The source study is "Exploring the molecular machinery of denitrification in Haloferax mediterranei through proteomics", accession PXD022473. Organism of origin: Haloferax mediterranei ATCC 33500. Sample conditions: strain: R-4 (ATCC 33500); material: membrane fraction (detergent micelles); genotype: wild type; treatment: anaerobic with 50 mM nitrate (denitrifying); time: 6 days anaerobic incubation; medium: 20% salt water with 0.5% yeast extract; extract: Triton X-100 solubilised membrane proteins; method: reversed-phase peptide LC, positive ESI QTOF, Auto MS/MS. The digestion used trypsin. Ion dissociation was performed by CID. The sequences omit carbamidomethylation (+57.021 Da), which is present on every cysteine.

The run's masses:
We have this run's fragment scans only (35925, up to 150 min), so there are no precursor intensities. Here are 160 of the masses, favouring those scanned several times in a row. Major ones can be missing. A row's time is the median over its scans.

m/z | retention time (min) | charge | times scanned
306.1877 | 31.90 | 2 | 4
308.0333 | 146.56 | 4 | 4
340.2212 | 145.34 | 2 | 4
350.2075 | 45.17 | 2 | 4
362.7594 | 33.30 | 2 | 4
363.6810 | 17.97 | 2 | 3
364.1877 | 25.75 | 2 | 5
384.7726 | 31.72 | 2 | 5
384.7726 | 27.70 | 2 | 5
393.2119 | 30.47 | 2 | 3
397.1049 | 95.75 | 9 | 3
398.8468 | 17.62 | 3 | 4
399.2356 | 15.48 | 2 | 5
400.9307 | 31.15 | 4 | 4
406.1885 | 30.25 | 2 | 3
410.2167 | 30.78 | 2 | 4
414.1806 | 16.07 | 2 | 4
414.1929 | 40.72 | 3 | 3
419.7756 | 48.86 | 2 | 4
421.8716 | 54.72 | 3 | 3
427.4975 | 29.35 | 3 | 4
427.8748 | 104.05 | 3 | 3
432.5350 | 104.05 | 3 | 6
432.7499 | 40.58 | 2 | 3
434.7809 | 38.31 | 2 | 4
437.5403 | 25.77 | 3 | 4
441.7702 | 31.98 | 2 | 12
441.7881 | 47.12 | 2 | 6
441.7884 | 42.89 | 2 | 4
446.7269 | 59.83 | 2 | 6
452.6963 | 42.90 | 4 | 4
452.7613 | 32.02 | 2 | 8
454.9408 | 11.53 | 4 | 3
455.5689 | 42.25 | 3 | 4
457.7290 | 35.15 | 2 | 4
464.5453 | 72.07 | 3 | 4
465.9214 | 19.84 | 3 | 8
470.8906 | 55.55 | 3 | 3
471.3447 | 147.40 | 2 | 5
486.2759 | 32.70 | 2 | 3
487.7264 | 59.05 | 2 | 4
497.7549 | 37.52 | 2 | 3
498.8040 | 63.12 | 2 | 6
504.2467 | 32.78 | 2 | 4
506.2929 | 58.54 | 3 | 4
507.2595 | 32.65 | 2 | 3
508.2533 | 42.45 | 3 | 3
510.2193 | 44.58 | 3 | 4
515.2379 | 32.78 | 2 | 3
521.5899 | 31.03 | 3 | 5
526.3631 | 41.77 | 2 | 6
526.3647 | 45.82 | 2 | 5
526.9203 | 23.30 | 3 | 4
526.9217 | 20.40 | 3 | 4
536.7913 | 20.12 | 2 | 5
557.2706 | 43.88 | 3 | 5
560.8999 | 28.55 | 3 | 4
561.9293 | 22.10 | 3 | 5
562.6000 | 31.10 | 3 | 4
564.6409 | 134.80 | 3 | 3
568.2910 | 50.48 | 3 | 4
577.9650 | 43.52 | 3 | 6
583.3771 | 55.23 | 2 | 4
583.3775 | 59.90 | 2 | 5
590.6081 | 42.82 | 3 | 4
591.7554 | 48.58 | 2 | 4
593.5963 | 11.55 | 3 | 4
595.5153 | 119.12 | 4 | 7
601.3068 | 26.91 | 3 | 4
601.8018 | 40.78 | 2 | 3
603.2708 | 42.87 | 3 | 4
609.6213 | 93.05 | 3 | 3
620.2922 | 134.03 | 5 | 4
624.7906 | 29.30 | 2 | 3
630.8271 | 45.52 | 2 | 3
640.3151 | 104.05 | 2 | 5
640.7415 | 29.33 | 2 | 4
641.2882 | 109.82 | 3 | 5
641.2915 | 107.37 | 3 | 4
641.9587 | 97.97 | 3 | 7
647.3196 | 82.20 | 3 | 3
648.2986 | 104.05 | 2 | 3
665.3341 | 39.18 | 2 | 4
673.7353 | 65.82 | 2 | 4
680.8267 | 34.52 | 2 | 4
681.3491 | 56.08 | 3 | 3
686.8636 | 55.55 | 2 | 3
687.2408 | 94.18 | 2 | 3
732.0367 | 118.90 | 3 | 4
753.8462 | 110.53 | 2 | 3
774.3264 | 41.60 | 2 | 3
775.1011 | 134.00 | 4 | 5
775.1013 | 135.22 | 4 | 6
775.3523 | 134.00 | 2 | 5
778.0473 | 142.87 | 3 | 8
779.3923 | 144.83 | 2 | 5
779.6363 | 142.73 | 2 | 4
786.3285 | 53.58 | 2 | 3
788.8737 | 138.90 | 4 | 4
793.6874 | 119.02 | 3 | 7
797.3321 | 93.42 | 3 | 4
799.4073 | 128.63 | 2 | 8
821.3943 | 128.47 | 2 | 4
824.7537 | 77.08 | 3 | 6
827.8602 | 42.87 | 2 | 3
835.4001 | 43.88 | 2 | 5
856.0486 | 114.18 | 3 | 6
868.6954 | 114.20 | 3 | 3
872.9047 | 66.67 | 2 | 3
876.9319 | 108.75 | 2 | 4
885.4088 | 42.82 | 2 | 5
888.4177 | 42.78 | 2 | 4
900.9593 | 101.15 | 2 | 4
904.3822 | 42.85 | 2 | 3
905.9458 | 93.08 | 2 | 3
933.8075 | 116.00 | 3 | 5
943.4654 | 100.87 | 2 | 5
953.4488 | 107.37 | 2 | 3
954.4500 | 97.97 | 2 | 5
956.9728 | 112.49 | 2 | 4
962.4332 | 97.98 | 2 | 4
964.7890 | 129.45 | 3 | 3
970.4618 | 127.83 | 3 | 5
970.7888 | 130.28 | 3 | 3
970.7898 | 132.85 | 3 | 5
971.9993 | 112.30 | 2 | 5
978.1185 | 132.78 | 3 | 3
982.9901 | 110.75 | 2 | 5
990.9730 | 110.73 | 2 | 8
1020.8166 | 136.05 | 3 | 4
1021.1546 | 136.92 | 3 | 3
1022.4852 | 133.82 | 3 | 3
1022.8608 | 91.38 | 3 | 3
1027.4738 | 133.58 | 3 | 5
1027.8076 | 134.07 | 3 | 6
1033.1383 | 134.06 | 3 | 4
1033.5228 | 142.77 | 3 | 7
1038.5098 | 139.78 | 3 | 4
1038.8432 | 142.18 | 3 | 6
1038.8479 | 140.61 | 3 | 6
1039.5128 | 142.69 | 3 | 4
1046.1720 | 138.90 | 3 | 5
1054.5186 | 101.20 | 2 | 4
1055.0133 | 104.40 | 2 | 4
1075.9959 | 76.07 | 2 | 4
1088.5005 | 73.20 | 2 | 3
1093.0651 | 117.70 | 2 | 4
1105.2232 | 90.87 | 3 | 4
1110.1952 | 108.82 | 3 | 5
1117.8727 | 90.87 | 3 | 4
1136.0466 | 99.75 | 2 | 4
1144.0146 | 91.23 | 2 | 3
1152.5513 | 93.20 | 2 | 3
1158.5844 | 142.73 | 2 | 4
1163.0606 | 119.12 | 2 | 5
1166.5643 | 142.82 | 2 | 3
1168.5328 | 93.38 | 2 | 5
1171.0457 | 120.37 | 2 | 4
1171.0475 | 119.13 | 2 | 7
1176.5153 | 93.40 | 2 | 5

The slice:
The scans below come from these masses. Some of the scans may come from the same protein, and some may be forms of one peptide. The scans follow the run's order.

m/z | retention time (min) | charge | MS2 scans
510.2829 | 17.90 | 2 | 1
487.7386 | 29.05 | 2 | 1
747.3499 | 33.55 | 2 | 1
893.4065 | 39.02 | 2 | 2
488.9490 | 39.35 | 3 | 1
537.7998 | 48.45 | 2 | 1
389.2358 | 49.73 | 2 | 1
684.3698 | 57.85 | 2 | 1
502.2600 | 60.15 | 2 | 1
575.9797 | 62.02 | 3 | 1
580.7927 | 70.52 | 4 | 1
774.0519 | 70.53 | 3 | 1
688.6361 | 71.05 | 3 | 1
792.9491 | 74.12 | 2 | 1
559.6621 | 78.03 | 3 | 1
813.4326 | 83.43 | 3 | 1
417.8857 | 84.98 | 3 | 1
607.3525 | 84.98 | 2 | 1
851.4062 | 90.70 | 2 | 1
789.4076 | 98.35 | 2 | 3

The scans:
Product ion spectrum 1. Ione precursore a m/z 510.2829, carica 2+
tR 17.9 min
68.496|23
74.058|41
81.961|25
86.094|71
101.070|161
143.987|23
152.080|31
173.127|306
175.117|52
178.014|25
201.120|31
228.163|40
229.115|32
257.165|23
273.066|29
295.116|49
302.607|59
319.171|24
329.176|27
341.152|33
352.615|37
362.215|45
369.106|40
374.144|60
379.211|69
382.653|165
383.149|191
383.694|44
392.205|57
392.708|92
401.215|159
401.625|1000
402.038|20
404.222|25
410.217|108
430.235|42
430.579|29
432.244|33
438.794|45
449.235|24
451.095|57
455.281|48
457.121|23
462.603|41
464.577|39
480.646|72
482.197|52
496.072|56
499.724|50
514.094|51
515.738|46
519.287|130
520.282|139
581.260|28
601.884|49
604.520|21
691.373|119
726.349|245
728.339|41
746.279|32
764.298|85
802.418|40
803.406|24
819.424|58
Matches:
1. SIQTAGSTVR (probable, 90%)
From: DUF7847 domain-containing protein (HFX_6481, I3RBI7)
Peaks accounted for: 74.058 imm(T), 86.094 imm(L/I), 101.070 imm(Q), 173.127 a2, 175.117 y1, 201.120 b2, 257.165 y2-NH3, 329.176 b3, 401.215 y8-H2O++, 410.217 y8++, 430.235 b4, 519.287 y5, 691.373 y7, 728.339 b8-H2O, 802.418 y8-NH3, 819.424 y8

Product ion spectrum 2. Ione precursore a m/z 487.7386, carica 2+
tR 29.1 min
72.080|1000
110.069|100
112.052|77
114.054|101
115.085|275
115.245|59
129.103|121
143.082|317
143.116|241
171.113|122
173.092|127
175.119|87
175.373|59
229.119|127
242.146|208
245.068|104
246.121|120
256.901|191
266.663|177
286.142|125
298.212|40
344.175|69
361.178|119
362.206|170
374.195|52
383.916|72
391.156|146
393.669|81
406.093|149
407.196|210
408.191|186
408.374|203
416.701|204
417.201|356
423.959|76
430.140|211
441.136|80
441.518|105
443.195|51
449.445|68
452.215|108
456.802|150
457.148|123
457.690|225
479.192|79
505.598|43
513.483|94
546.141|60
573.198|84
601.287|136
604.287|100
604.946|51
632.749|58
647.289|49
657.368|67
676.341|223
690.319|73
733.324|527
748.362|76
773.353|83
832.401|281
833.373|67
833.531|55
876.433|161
Matches:
1. AAVEDQWR (confident, 98%)
From: Hydrolase ( hydroxyacylglutathione hydrolase) (gloB, I3R643)
Peaks accounted for: 72.080 imm(V), 115.085 a2, 143.082 b2, 175.119 y1, 242.146 b3, 344.175 y2-NH3, 408.191 y6-NH3++, 416.701 y6++, 452.215 y7++, 604.287 y4, 733.324 y5, 832.401 y6

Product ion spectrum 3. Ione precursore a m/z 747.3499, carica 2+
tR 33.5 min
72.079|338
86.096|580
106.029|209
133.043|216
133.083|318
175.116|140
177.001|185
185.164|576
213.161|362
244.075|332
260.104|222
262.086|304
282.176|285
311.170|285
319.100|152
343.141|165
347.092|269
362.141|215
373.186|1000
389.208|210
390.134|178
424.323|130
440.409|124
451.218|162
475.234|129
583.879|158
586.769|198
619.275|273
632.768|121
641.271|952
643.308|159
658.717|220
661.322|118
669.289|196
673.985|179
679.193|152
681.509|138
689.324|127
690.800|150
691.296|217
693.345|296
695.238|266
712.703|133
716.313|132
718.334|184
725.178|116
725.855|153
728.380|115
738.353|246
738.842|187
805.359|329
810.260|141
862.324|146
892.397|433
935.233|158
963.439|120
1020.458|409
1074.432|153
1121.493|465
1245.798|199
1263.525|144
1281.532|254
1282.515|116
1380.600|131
Matches:
1. IVCTGASSVDDVDR (confident, 99%)
From: TATA-box-binding protein (tbp3, I3R6J6)
Peaks accounted for: 72.079 imm(V), 86.096 imm(L/I), 133.043 imm(C(cam)), 175.116 y1, 185.164 a2, 213.161 b2, 244.075 int(CT-H2O), 260.104 int(VC), 262.086 int(CT), 373.186 b3, 389.208 y3, 619.275 y5, 632.768 y12-NH3++, 641.271 y12++, 689.324 b7, 690.800 y13++, 691.296 y13++ isotope, 718.334 y6, 738.353 p-H2O++, 738.842 p-NH3++, 805.359 y7, 892.397 y8, 963.439 y9, 1020.458 y10, 1121.493 y11, 1263.525 y12-H2O, 1281.532 y12, 1380.600 y13

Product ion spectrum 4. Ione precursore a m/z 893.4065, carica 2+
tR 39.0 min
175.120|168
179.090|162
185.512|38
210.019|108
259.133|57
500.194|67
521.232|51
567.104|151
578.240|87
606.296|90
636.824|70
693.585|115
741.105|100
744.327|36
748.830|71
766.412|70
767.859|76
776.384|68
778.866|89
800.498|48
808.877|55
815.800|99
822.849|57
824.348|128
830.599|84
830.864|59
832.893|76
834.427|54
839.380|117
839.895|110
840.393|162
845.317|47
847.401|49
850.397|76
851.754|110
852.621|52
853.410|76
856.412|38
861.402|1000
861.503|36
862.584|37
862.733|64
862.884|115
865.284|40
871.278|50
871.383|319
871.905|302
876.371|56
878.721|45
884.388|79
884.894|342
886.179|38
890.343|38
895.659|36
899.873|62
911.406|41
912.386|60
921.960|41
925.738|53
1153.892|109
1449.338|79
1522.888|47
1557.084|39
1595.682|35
Matches: not identified

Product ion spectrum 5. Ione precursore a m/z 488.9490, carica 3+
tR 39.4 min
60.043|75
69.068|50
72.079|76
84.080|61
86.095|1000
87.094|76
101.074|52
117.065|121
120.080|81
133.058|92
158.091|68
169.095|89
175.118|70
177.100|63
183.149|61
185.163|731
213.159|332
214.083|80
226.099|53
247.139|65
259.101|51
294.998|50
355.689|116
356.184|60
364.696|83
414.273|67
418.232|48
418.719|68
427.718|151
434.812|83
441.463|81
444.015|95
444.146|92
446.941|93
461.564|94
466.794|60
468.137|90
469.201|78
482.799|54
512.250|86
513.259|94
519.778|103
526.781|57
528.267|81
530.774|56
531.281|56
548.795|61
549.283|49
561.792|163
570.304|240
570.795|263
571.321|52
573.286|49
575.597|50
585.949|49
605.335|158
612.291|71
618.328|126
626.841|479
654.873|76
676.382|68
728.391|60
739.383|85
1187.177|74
Matches:
1. IVITGAK(carb)QVEHAR (likely, 75%)
2. something unlisted (unlikely, 25%)
From: TATA-box-binding protein (tbp3, I3R6J6), if the peptide is right
Peaks accounted for: 72.079 imm(V), 86.095 imm(L/I), 158.091 y1-NH3, 175.118 y1, 185.163 a2, 213.159 b2, 418.232 y11+++, 512.250 y4, 519.778 y9++, 561.792 y10-NH3++, 570.304 y10++, 618.328 y11-NH3++, 626.841 y11++, 676.382 y12++, 739.383 y6

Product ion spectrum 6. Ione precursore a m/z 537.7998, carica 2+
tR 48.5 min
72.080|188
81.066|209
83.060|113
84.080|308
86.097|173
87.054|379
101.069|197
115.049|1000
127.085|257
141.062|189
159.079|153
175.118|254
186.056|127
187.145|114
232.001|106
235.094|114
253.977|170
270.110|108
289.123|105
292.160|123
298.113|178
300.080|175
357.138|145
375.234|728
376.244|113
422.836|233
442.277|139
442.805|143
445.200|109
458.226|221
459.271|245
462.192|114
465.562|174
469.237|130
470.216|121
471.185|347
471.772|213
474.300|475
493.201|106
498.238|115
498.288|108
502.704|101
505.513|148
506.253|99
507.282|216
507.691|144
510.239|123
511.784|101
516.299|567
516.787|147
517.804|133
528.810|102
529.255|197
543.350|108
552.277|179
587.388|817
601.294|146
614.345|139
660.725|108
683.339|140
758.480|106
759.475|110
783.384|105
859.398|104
Matches: unassigned

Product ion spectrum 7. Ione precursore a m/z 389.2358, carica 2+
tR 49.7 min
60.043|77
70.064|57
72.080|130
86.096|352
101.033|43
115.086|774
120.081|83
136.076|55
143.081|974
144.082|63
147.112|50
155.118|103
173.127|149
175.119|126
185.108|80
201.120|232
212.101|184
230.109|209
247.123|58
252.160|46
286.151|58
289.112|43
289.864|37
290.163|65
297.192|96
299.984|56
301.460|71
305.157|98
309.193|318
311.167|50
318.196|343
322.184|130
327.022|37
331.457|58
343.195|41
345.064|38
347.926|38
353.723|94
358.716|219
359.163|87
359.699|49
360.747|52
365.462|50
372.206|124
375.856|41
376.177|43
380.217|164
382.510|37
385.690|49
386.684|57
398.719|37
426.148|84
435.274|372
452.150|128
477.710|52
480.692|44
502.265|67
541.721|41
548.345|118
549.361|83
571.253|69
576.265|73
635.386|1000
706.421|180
Matches:
1. AASLIFR (confident, 99%)
From: TATA-box-binding protein (tbp3, I3R6J6)
Peaks accounted for: 86.096 imm(L/I), 115.086 a2, 120.081 imm(F), 143.081 b2, 175.119 y1, 212.101 b3-H2O, 230.109 b3, 305.157 y2-NH3, 309.193 y5-H2O++, 318.196 y5++, 322.184 y2, 343.195 b4, 353.723 y6++, 435.274 y3, 548.345 y4, 635.386 y5, 706.421 y6

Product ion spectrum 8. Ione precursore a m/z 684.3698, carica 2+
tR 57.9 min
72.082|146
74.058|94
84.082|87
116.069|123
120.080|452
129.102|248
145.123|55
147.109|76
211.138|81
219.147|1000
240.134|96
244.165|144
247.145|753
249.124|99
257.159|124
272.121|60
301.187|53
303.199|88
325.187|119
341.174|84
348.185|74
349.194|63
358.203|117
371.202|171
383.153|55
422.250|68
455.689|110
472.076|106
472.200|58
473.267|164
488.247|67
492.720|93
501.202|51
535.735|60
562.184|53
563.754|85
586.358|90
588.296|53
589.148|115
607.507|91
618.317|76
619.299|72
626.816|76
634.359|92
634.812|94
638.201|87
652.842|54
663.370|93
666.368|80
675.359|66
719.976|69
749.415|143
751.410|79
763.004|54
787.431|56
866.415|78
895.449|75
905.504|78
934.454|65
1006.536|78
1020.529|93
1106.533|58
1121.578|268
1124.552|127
Matches:
1. VFTDGVYITQKP (confident, 99%)
From: Large ribosomal subunit protein uL6 (rplF, I3R7P3)
Peaks accounted for: 72.082 imm(V), 84.082 imm(K-NH3), 116.069 y1, 120.080 imm(F), 219.147 a2, 244.165 y2, 247.145 b2, 257.159 int(QK), 272.121 int(DGV), 348.185 b3, 473.267 y4, 586.358 y5, 618.317 b11-NH3++, 619.299 b6, 626.816 b11++, 675.359 p-H2O++, 749.415 y6, 895.449 b8, 905.504 y8, 1020.529 y9, 1106.533 b10-H2O, 1121.578 y10, 1124.552 b10

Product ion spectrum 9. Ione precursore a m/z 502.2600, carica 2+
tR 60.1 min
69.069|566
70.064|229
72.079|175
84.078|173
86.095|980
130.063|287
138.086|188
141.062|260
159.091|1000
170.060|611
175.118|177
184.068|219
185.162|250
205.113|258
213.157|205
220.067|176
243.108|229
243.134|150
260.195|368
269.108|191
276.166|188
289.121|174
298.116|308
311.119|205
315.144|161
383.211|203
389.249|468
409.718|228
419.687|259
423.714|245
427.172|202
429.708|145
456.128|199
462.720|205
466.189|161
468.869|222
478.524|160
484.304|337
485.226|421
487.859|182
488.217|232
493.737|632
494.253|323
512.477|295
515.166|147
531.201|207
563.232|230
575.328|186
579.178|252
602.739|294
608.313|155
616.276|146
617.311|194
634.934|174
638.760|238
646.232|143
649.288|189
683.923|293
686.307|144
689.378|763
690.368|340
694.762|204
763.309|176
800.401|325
Matches:
1. WQNWLTR (confident, 99%)
From: DUF2150 family protein (HFX_2422, I3R797)
Peaks accounted for: 86.095 imm(L/I), 159.091 imm(W), 175.118 y1, 276.166 y2, 298.116 b2-NH3, 315.144 b2, 389.249 y3, 575.328 y4, 800.401 y6-NH3

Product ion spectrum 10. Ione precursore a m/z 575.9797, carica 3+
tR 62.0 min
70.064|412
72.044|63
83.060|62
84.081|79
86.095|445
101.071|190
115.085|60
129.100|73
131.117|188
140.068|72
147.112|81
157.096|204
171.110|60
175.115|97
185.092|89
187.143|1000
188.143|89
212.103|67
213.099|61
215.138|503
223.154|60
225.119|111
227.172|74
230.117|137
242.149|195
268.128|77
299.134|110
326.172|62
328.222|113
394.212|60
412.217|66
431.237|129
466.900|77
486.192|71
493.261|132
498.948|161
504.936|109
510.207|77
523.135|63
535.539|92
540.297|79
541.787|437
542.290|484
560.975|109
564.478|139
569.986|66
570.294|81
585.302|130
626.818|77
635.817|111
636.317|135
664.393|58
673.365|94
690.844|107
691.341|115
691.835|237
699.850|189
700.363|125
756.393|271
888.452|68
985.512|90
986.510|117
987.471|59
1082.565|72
Matches:
1. TLLQTSPPSQFHLEK (confident, 99%)
From: Hydrolase ( hydroxyacylglutathione hydrolase) (gloB, I3R643)
Peaks accounted for: 70.064 imm(P), 84.081 imm(K-NH3), 86.095 imm(L/I), 101.071 imm(Q), 129.100 y1-H2O, 147.112 y1, 157.096 int(SP-CO), 185.092 int(SP), 187.143 a2, 215.138 b2, 242.149 int(LQ), 328.222 b3, 466.900 y12+++, 493.261 y8++, 540.297 b5-NH3, 541.787 y9++, 542.290 y14+++, 570.294 p-NH3+++, 585.302 y10++, 626.818 y11-H2O++, 635.817 y11++, 636.317 y11++ isotope, 673.365 y5, 690.844 y12-H2O++, 691.341 y12-NH3++, 699.850 y12++, 756.393 y13++, 888.452 y7, 985.512 y8, 1082.565 y9

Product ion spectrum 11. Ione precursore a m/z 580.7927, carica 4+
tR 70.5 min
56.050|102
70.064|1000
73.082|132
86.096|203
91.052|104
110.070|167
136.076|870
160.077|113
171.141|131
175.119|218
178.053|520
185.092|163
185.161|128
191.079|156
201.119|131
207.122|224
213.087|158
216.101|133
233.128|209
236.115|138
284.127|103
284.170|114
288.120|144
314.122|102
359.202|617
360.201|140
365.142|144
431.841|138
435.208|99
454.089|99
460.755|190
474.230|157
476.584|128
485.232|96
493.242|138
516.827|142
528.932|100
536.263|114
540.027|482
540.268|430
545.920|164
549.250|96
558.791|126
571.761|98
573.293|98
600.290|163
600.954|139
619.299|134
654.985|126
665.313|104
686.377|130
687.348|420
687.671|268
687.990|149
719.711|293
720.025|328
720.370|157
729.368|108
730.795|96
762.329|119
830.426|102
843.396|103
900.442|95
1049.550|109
Matches:
1. YPDATLMTHEIGAPHLVDPSR (confident, 99%)
From: Hydrolase ( hydroxyacylglutathione hydrolase) (gloB, I3R643)
Peaks accounted for: 70.064 imm(P), 86.096 imm(L/I), 110.070 imm(H), 136.076 imm(Y), 175.119 y1, 233.128 a2, 288.120 int(DAT), 359.202 y3, 460.755 y8++, 474.230 y4, 476.584 y13+++, 540.027 y20++++, 573.293 y5, 665.313 b12++, 686.377 y6, 687.348 y19+++, 719.711 y20+++, 830.426 y15++

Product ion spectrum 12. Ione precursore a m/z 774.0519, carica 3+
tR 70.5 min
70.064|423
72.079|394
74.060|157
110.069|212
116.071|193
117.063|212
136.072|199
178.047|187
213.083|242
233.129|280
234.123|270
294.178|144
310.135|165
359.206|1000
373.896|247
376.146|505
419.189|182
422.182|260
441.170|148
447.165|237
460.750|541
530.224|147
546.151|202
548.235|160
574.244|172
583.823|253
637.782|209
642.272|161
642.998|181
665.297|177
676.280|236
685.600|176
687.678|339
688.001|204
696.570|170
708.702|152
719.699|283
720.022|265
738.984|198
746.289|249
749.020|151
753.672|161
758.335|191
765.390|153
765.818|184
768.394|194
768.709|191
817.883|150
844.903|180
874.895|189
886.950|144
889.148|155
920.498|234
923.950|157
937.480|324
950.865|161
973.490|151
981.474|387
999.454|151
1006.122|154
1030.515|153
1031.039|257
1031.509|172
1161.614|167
The same neutral mass as scan 11, in a different charge state and at about the same time. The peaks in common include that scan's y3, y8++ and y20+++.
Matches:
1. YPDATLMTHEIGAPHLVDPSR (probable, 90%)
From: Hydrolase ( hydroxyacylglutathione hydrolase) (gloB, I3R643)
Peaks accounted for: 70.064 imm(P), 72.079 imm(V), 74.060 imm(T), 110.069 imm(H), 233.129 a2, 359.206 y3, 376.146 b3, 460.750 y8++, 530.224 b5-H2O, 548.235 b5, 719.699 y20+++, 817.883 b15++, 886.950 y16++, 920.498 y8, 923.950 b17++, 937.480 y17++, 981.474 b18++, 1030.515 y19++

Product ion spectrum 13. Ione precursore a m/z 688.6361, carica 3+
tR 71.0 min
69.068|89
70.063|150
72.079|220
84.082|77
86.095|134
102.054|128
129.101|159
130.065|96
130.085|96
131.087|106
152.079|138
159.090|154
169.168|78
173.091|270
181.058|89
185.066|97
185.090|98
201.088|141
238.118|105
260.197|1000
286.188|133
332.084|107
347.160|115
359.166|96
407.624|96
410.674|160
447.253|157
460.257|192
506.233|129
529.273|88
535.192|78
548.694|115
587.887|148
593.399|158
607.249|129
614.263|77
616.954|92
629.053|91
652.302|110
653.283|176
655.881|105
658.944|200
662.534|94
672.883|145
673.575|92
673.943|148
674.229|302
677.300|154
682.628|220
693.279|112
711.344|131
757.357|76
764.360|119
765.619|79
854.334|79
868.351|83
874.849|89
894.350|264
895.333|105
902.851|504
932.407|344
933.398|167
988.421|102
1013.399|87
Matches: no peptide assigned

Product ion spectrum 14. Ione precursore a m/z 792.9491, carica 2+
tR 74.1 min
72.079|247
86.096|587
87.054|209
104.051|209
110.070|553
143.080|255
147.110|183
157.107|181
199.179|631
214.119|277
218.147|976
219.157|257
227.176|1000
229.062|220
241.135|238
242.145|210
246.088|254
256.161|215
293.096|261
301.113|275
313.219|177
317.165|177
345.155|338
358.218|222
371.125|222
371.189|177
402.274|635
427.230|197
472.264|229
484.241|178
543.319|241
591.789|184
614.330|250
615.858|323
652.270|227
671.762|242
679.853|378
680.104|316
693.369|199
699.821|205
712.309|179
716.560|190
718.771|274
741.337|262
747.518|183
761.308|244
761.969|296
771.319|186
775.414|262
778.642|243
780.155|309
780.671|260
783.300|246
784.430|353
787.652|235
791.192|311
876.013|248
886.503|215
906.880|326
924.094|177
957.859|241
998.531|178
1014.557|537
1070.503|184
Matches:
1. LLMNVQNDAAIAIAK (confident, 99%)
From: DUF2150 family protein (HFX_2422, I3R797)
Peaks accounted for: 72.079 imm(V), 86.096 imm(L/I), 87.054 imm(N), 104.051 imm(M), 147.110 y1, 199.179 a2, 218.147 y2, 227.176 b2, 301.113 int(NDA), 358.218 b3, 402.274 y4, 472.264 b4, 614.330 y12++, 679.853 y13++, 784.430 p-NH3++, 886.503 y9, 1014.557 y10

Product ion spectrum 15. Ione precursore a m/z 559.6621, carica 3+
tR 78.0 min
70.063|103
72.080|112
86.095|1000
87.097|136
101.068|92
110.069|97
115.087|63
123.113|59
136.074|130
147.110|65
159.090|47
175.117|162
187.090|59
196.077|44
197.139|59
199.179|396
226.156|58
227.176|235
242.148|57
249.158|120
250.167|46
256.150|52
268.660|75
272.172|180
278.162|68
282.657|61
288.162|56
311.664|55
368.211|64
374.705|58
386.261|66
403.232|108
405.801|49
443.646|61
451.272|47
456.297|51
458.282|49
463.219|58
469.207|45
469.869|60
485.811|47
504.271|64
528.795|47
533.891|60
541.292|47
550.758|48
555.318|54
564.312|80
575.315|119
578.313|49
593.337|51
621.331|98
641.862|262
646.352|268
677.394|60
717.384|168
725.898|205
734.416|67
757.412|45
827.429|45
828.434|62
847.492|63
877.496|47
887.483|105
Matches:
1. IIPAPQGLGLAAAETVR (confident, 99%)
From: Small ribosomal subunit protein uS5 (rpsE, I3R7N9)
Peaks accounted for: 70.063 imm(P), 72.080 imm(V), 86.095 imm(L/I), 87.097 imm(L/I) isotope, 175.117 y1, 199.179 a2, 227.176 b2, 242.148 int(GLA), 288.162 y5++, 504.271 y4, 564.312 int(PAPQGL), 575.315 y5, 593.337 y12++, 641.862 y13++, 646.352 y6, 677.394 b7, 717.384 y7, 725.898 y15++, 847.492 b9, 887.483 y9

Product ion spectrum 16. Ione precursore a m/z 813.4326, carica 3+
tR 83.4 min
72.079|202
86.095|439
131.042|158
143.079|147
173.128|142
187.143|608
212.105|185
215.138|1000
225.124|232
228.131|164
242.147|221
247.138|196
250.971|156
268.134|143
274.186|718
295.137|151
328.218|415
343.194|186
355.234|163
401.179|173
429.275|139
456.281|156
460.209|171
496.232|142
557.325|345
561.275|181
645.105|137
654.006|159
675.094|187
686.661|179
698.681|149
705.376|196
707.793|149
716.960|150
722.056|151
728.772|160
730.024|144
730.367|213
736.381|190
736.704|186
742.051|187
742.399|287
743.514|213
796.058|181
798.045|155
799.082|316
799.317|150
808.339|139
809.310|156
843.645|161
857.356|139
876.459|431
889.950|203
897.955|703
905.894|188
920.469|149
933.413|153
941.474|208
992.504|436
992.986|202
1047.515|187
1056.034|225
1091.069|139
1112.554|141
Matches: no confident match

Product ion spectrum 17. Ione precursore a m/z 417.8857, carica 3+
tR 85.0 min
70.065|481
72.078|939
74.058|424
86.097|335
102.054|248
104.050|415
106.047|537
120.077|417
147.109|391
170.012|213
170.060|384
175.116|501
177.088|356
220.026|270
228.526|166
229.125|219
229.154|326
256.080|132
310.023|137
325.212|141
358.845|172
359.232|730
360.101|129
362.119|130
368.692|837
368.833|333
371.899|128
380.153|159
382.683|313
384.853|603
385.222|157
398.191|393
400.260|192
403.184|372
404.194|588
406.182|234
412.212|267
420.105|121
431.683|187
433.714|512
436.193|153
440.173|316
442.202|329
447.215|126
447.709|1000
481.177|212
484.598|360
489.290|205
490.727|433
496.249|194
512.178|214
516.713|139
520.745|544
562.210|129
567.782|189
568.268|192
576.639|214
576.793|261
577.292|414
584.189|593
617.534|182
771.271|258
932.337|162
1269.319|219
Matches: not identified

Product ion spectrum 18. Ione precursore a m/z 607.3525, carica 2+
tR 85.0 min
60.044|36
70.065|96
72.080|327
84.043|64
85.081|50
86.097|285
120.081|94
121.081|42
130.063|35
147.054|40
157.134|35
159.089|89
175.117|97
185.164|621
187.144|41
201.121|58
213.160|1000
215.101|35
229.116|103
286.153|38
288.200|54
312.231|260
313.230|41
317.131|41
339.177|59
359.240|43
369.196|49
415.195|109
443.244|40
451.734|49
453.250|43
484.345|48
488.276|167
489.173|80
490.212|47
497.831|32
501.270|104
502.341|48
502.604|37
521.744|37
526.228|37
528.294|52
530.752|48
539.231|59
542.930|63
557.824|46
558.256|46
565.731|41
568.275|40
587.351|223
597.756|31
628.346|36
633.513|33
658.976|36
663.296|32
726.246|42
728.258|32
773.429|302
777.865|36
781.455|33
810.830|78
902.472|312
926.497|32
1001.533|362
Matches:
1. VLVEWVEAIR (confident, 99%)
From: Hydrolase ( hydroxyacylglutathione hydrolase) (gloB, I3R643)
Peaks accounted for: 72.080 imm(V), 84.043 imm(E-H2O), 86.097 imm(L/I), 159.089 imm(W), 175.117 y1, 185.164 a2, 201.121 int(VE-CO), 213.160 b2, 229.116 int(VE), 286.153 int(WV), 288.200 y2, 312.231 b3, 359.240 y3, 415.195 int(VEW), 451.734 y7++, 488.276 y4, 501.270 y8++, 557.824 y9++, 587.351 y5, 773.429 y6, 902.472 y7, 926.497 b8, 1001.533 y8

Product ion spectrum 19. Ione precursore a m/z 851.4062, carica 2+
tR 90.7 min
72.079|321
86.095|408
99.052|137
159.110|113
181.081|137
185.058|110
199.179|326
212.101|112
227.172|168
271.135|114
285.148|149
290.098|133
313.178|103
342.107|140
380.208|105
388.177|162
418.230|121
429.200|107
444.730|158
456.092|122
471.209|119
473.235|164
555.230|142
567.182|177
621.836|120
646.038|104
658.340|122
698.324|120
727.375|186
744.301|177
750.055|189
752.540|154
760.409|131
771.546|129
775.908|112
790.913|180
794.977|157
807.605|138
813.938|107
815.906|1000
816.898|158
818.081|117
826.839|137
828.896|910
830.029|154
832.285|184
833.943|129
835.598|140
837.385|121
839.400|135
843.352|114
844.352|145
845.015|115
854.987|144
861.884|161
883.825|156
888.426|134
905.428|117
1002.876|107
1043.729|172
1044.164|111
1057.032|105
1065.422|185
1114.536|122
Matches: not identified

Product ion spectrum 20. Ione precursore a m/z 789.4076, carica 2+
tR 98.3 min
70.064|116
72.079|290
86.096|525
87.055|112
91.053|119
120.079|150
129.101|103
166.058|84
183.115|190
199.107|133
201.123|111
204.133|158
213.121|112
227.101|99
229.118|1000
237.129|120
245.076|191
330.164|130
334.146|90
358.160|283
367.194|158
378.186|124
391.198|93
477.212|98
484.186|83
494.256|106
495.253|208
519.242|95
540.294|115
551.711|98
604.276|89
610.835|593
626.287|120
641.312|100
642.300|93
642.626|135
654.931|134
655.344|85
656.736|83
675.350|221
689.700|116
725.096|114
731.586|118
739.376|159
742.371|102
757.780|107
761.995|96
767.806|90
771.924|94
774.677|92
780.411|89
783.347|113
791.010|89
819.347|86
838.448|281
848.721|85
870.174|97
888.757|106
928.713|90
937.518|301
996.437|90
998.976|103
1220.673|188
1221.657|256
Matches:
1. IDEPSVVVLMFGSGK (probable, 90%)
From: TATA-box-binding protein (tbp3, I3R6J6)
Peaks accounted for: 70.064 imm(P), 72.079 imm(V), 86.096 imm(L/I), 120.079 imm(F), 129.101 y1-H2O, 199.107 int(EP-CO), 201.123 a2, 204.133 y2, 227.101 int(EP), 229.118 b2, 245.076 int(DE), 330.164 a3, 358.160 b3, 495.253 y5, 610.835 y12++, 626.287 y6, 641.312 b6, 675.350 y13++, 739.376 y7, 780.411 p-H2O++, 838.448 y8, 937.518 y9, 1220.673 y12

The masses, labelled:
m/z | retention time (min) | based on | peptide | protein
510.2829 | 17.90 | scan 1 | SIQTAGSTVR | DUF7847 domain-containing protein (I3RBI7)
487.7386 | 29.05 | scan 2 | AAVEDQWR | gloB
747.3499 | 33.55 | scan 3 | IVCTGASSVDDVDR | tbp3
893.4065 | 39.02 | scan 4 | unknown | -
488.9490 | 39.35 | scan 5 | IVITGAK(carb)QVEHAR (uncertain) | tbp3, if the peptide is right
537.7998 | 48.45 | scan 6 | unknown | -
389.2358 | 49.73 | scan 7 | AASLIFR | tbp3
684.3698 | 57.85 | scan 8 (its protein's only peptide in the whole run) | VFTDGVYITQKP | rplF (rests on one peptide)
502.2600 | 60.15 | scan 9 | WQNWLTR | DUF2150 family protein (I3R797)
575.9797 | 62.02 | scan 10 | TLLQTSPPSQFHLEK | gloB
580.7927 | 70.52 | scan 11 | YPDATLMTHEIGAPHLVDPSR | gloB
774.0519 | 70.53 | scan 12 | YPDATLMTHEIGAPHLVDPSR | gloB
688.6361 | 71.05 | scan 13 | unknown | -
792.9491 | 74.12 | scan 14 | LLMNVQNDAAIAIAK | DUF2150 family protein (I3R797)
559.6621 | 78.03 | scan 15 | IIPAPQGLGLAAAETVR | rpsE
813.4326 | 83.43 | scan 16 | unknown | -
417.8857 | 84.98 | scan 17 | unknown | -
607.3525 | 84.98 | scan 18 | VLVEWVEAIR | gloB
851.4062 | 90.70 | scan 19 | unknown | -
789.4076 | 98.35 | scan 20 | IDEPSVVVLMFGSGK | tbp3

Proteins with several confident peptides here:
- Scans 2, 10, 11, 12 and 18: 4 peptides of Hydrolase ( hydroxyacylglutathione hydrolase) (gloB, I3R643). These scans cover residues 88-108, 115-122, 189-203 and 240-249 of its 302 residues.
- Scans 3, 7 and 20: 3 peptides of TATA-box-binding protein (tbp3, I3R6J6). These scans cover residues 56-62, 66-79 and 144-158 of its 188 residues. Scan 5 may belong here too.
- Scans 9 and 14: 2 peptides of DUF2150 family protein (HFX_2422, I3R797). These scans cover residues 14-20 and 36-50 of its 195 residues.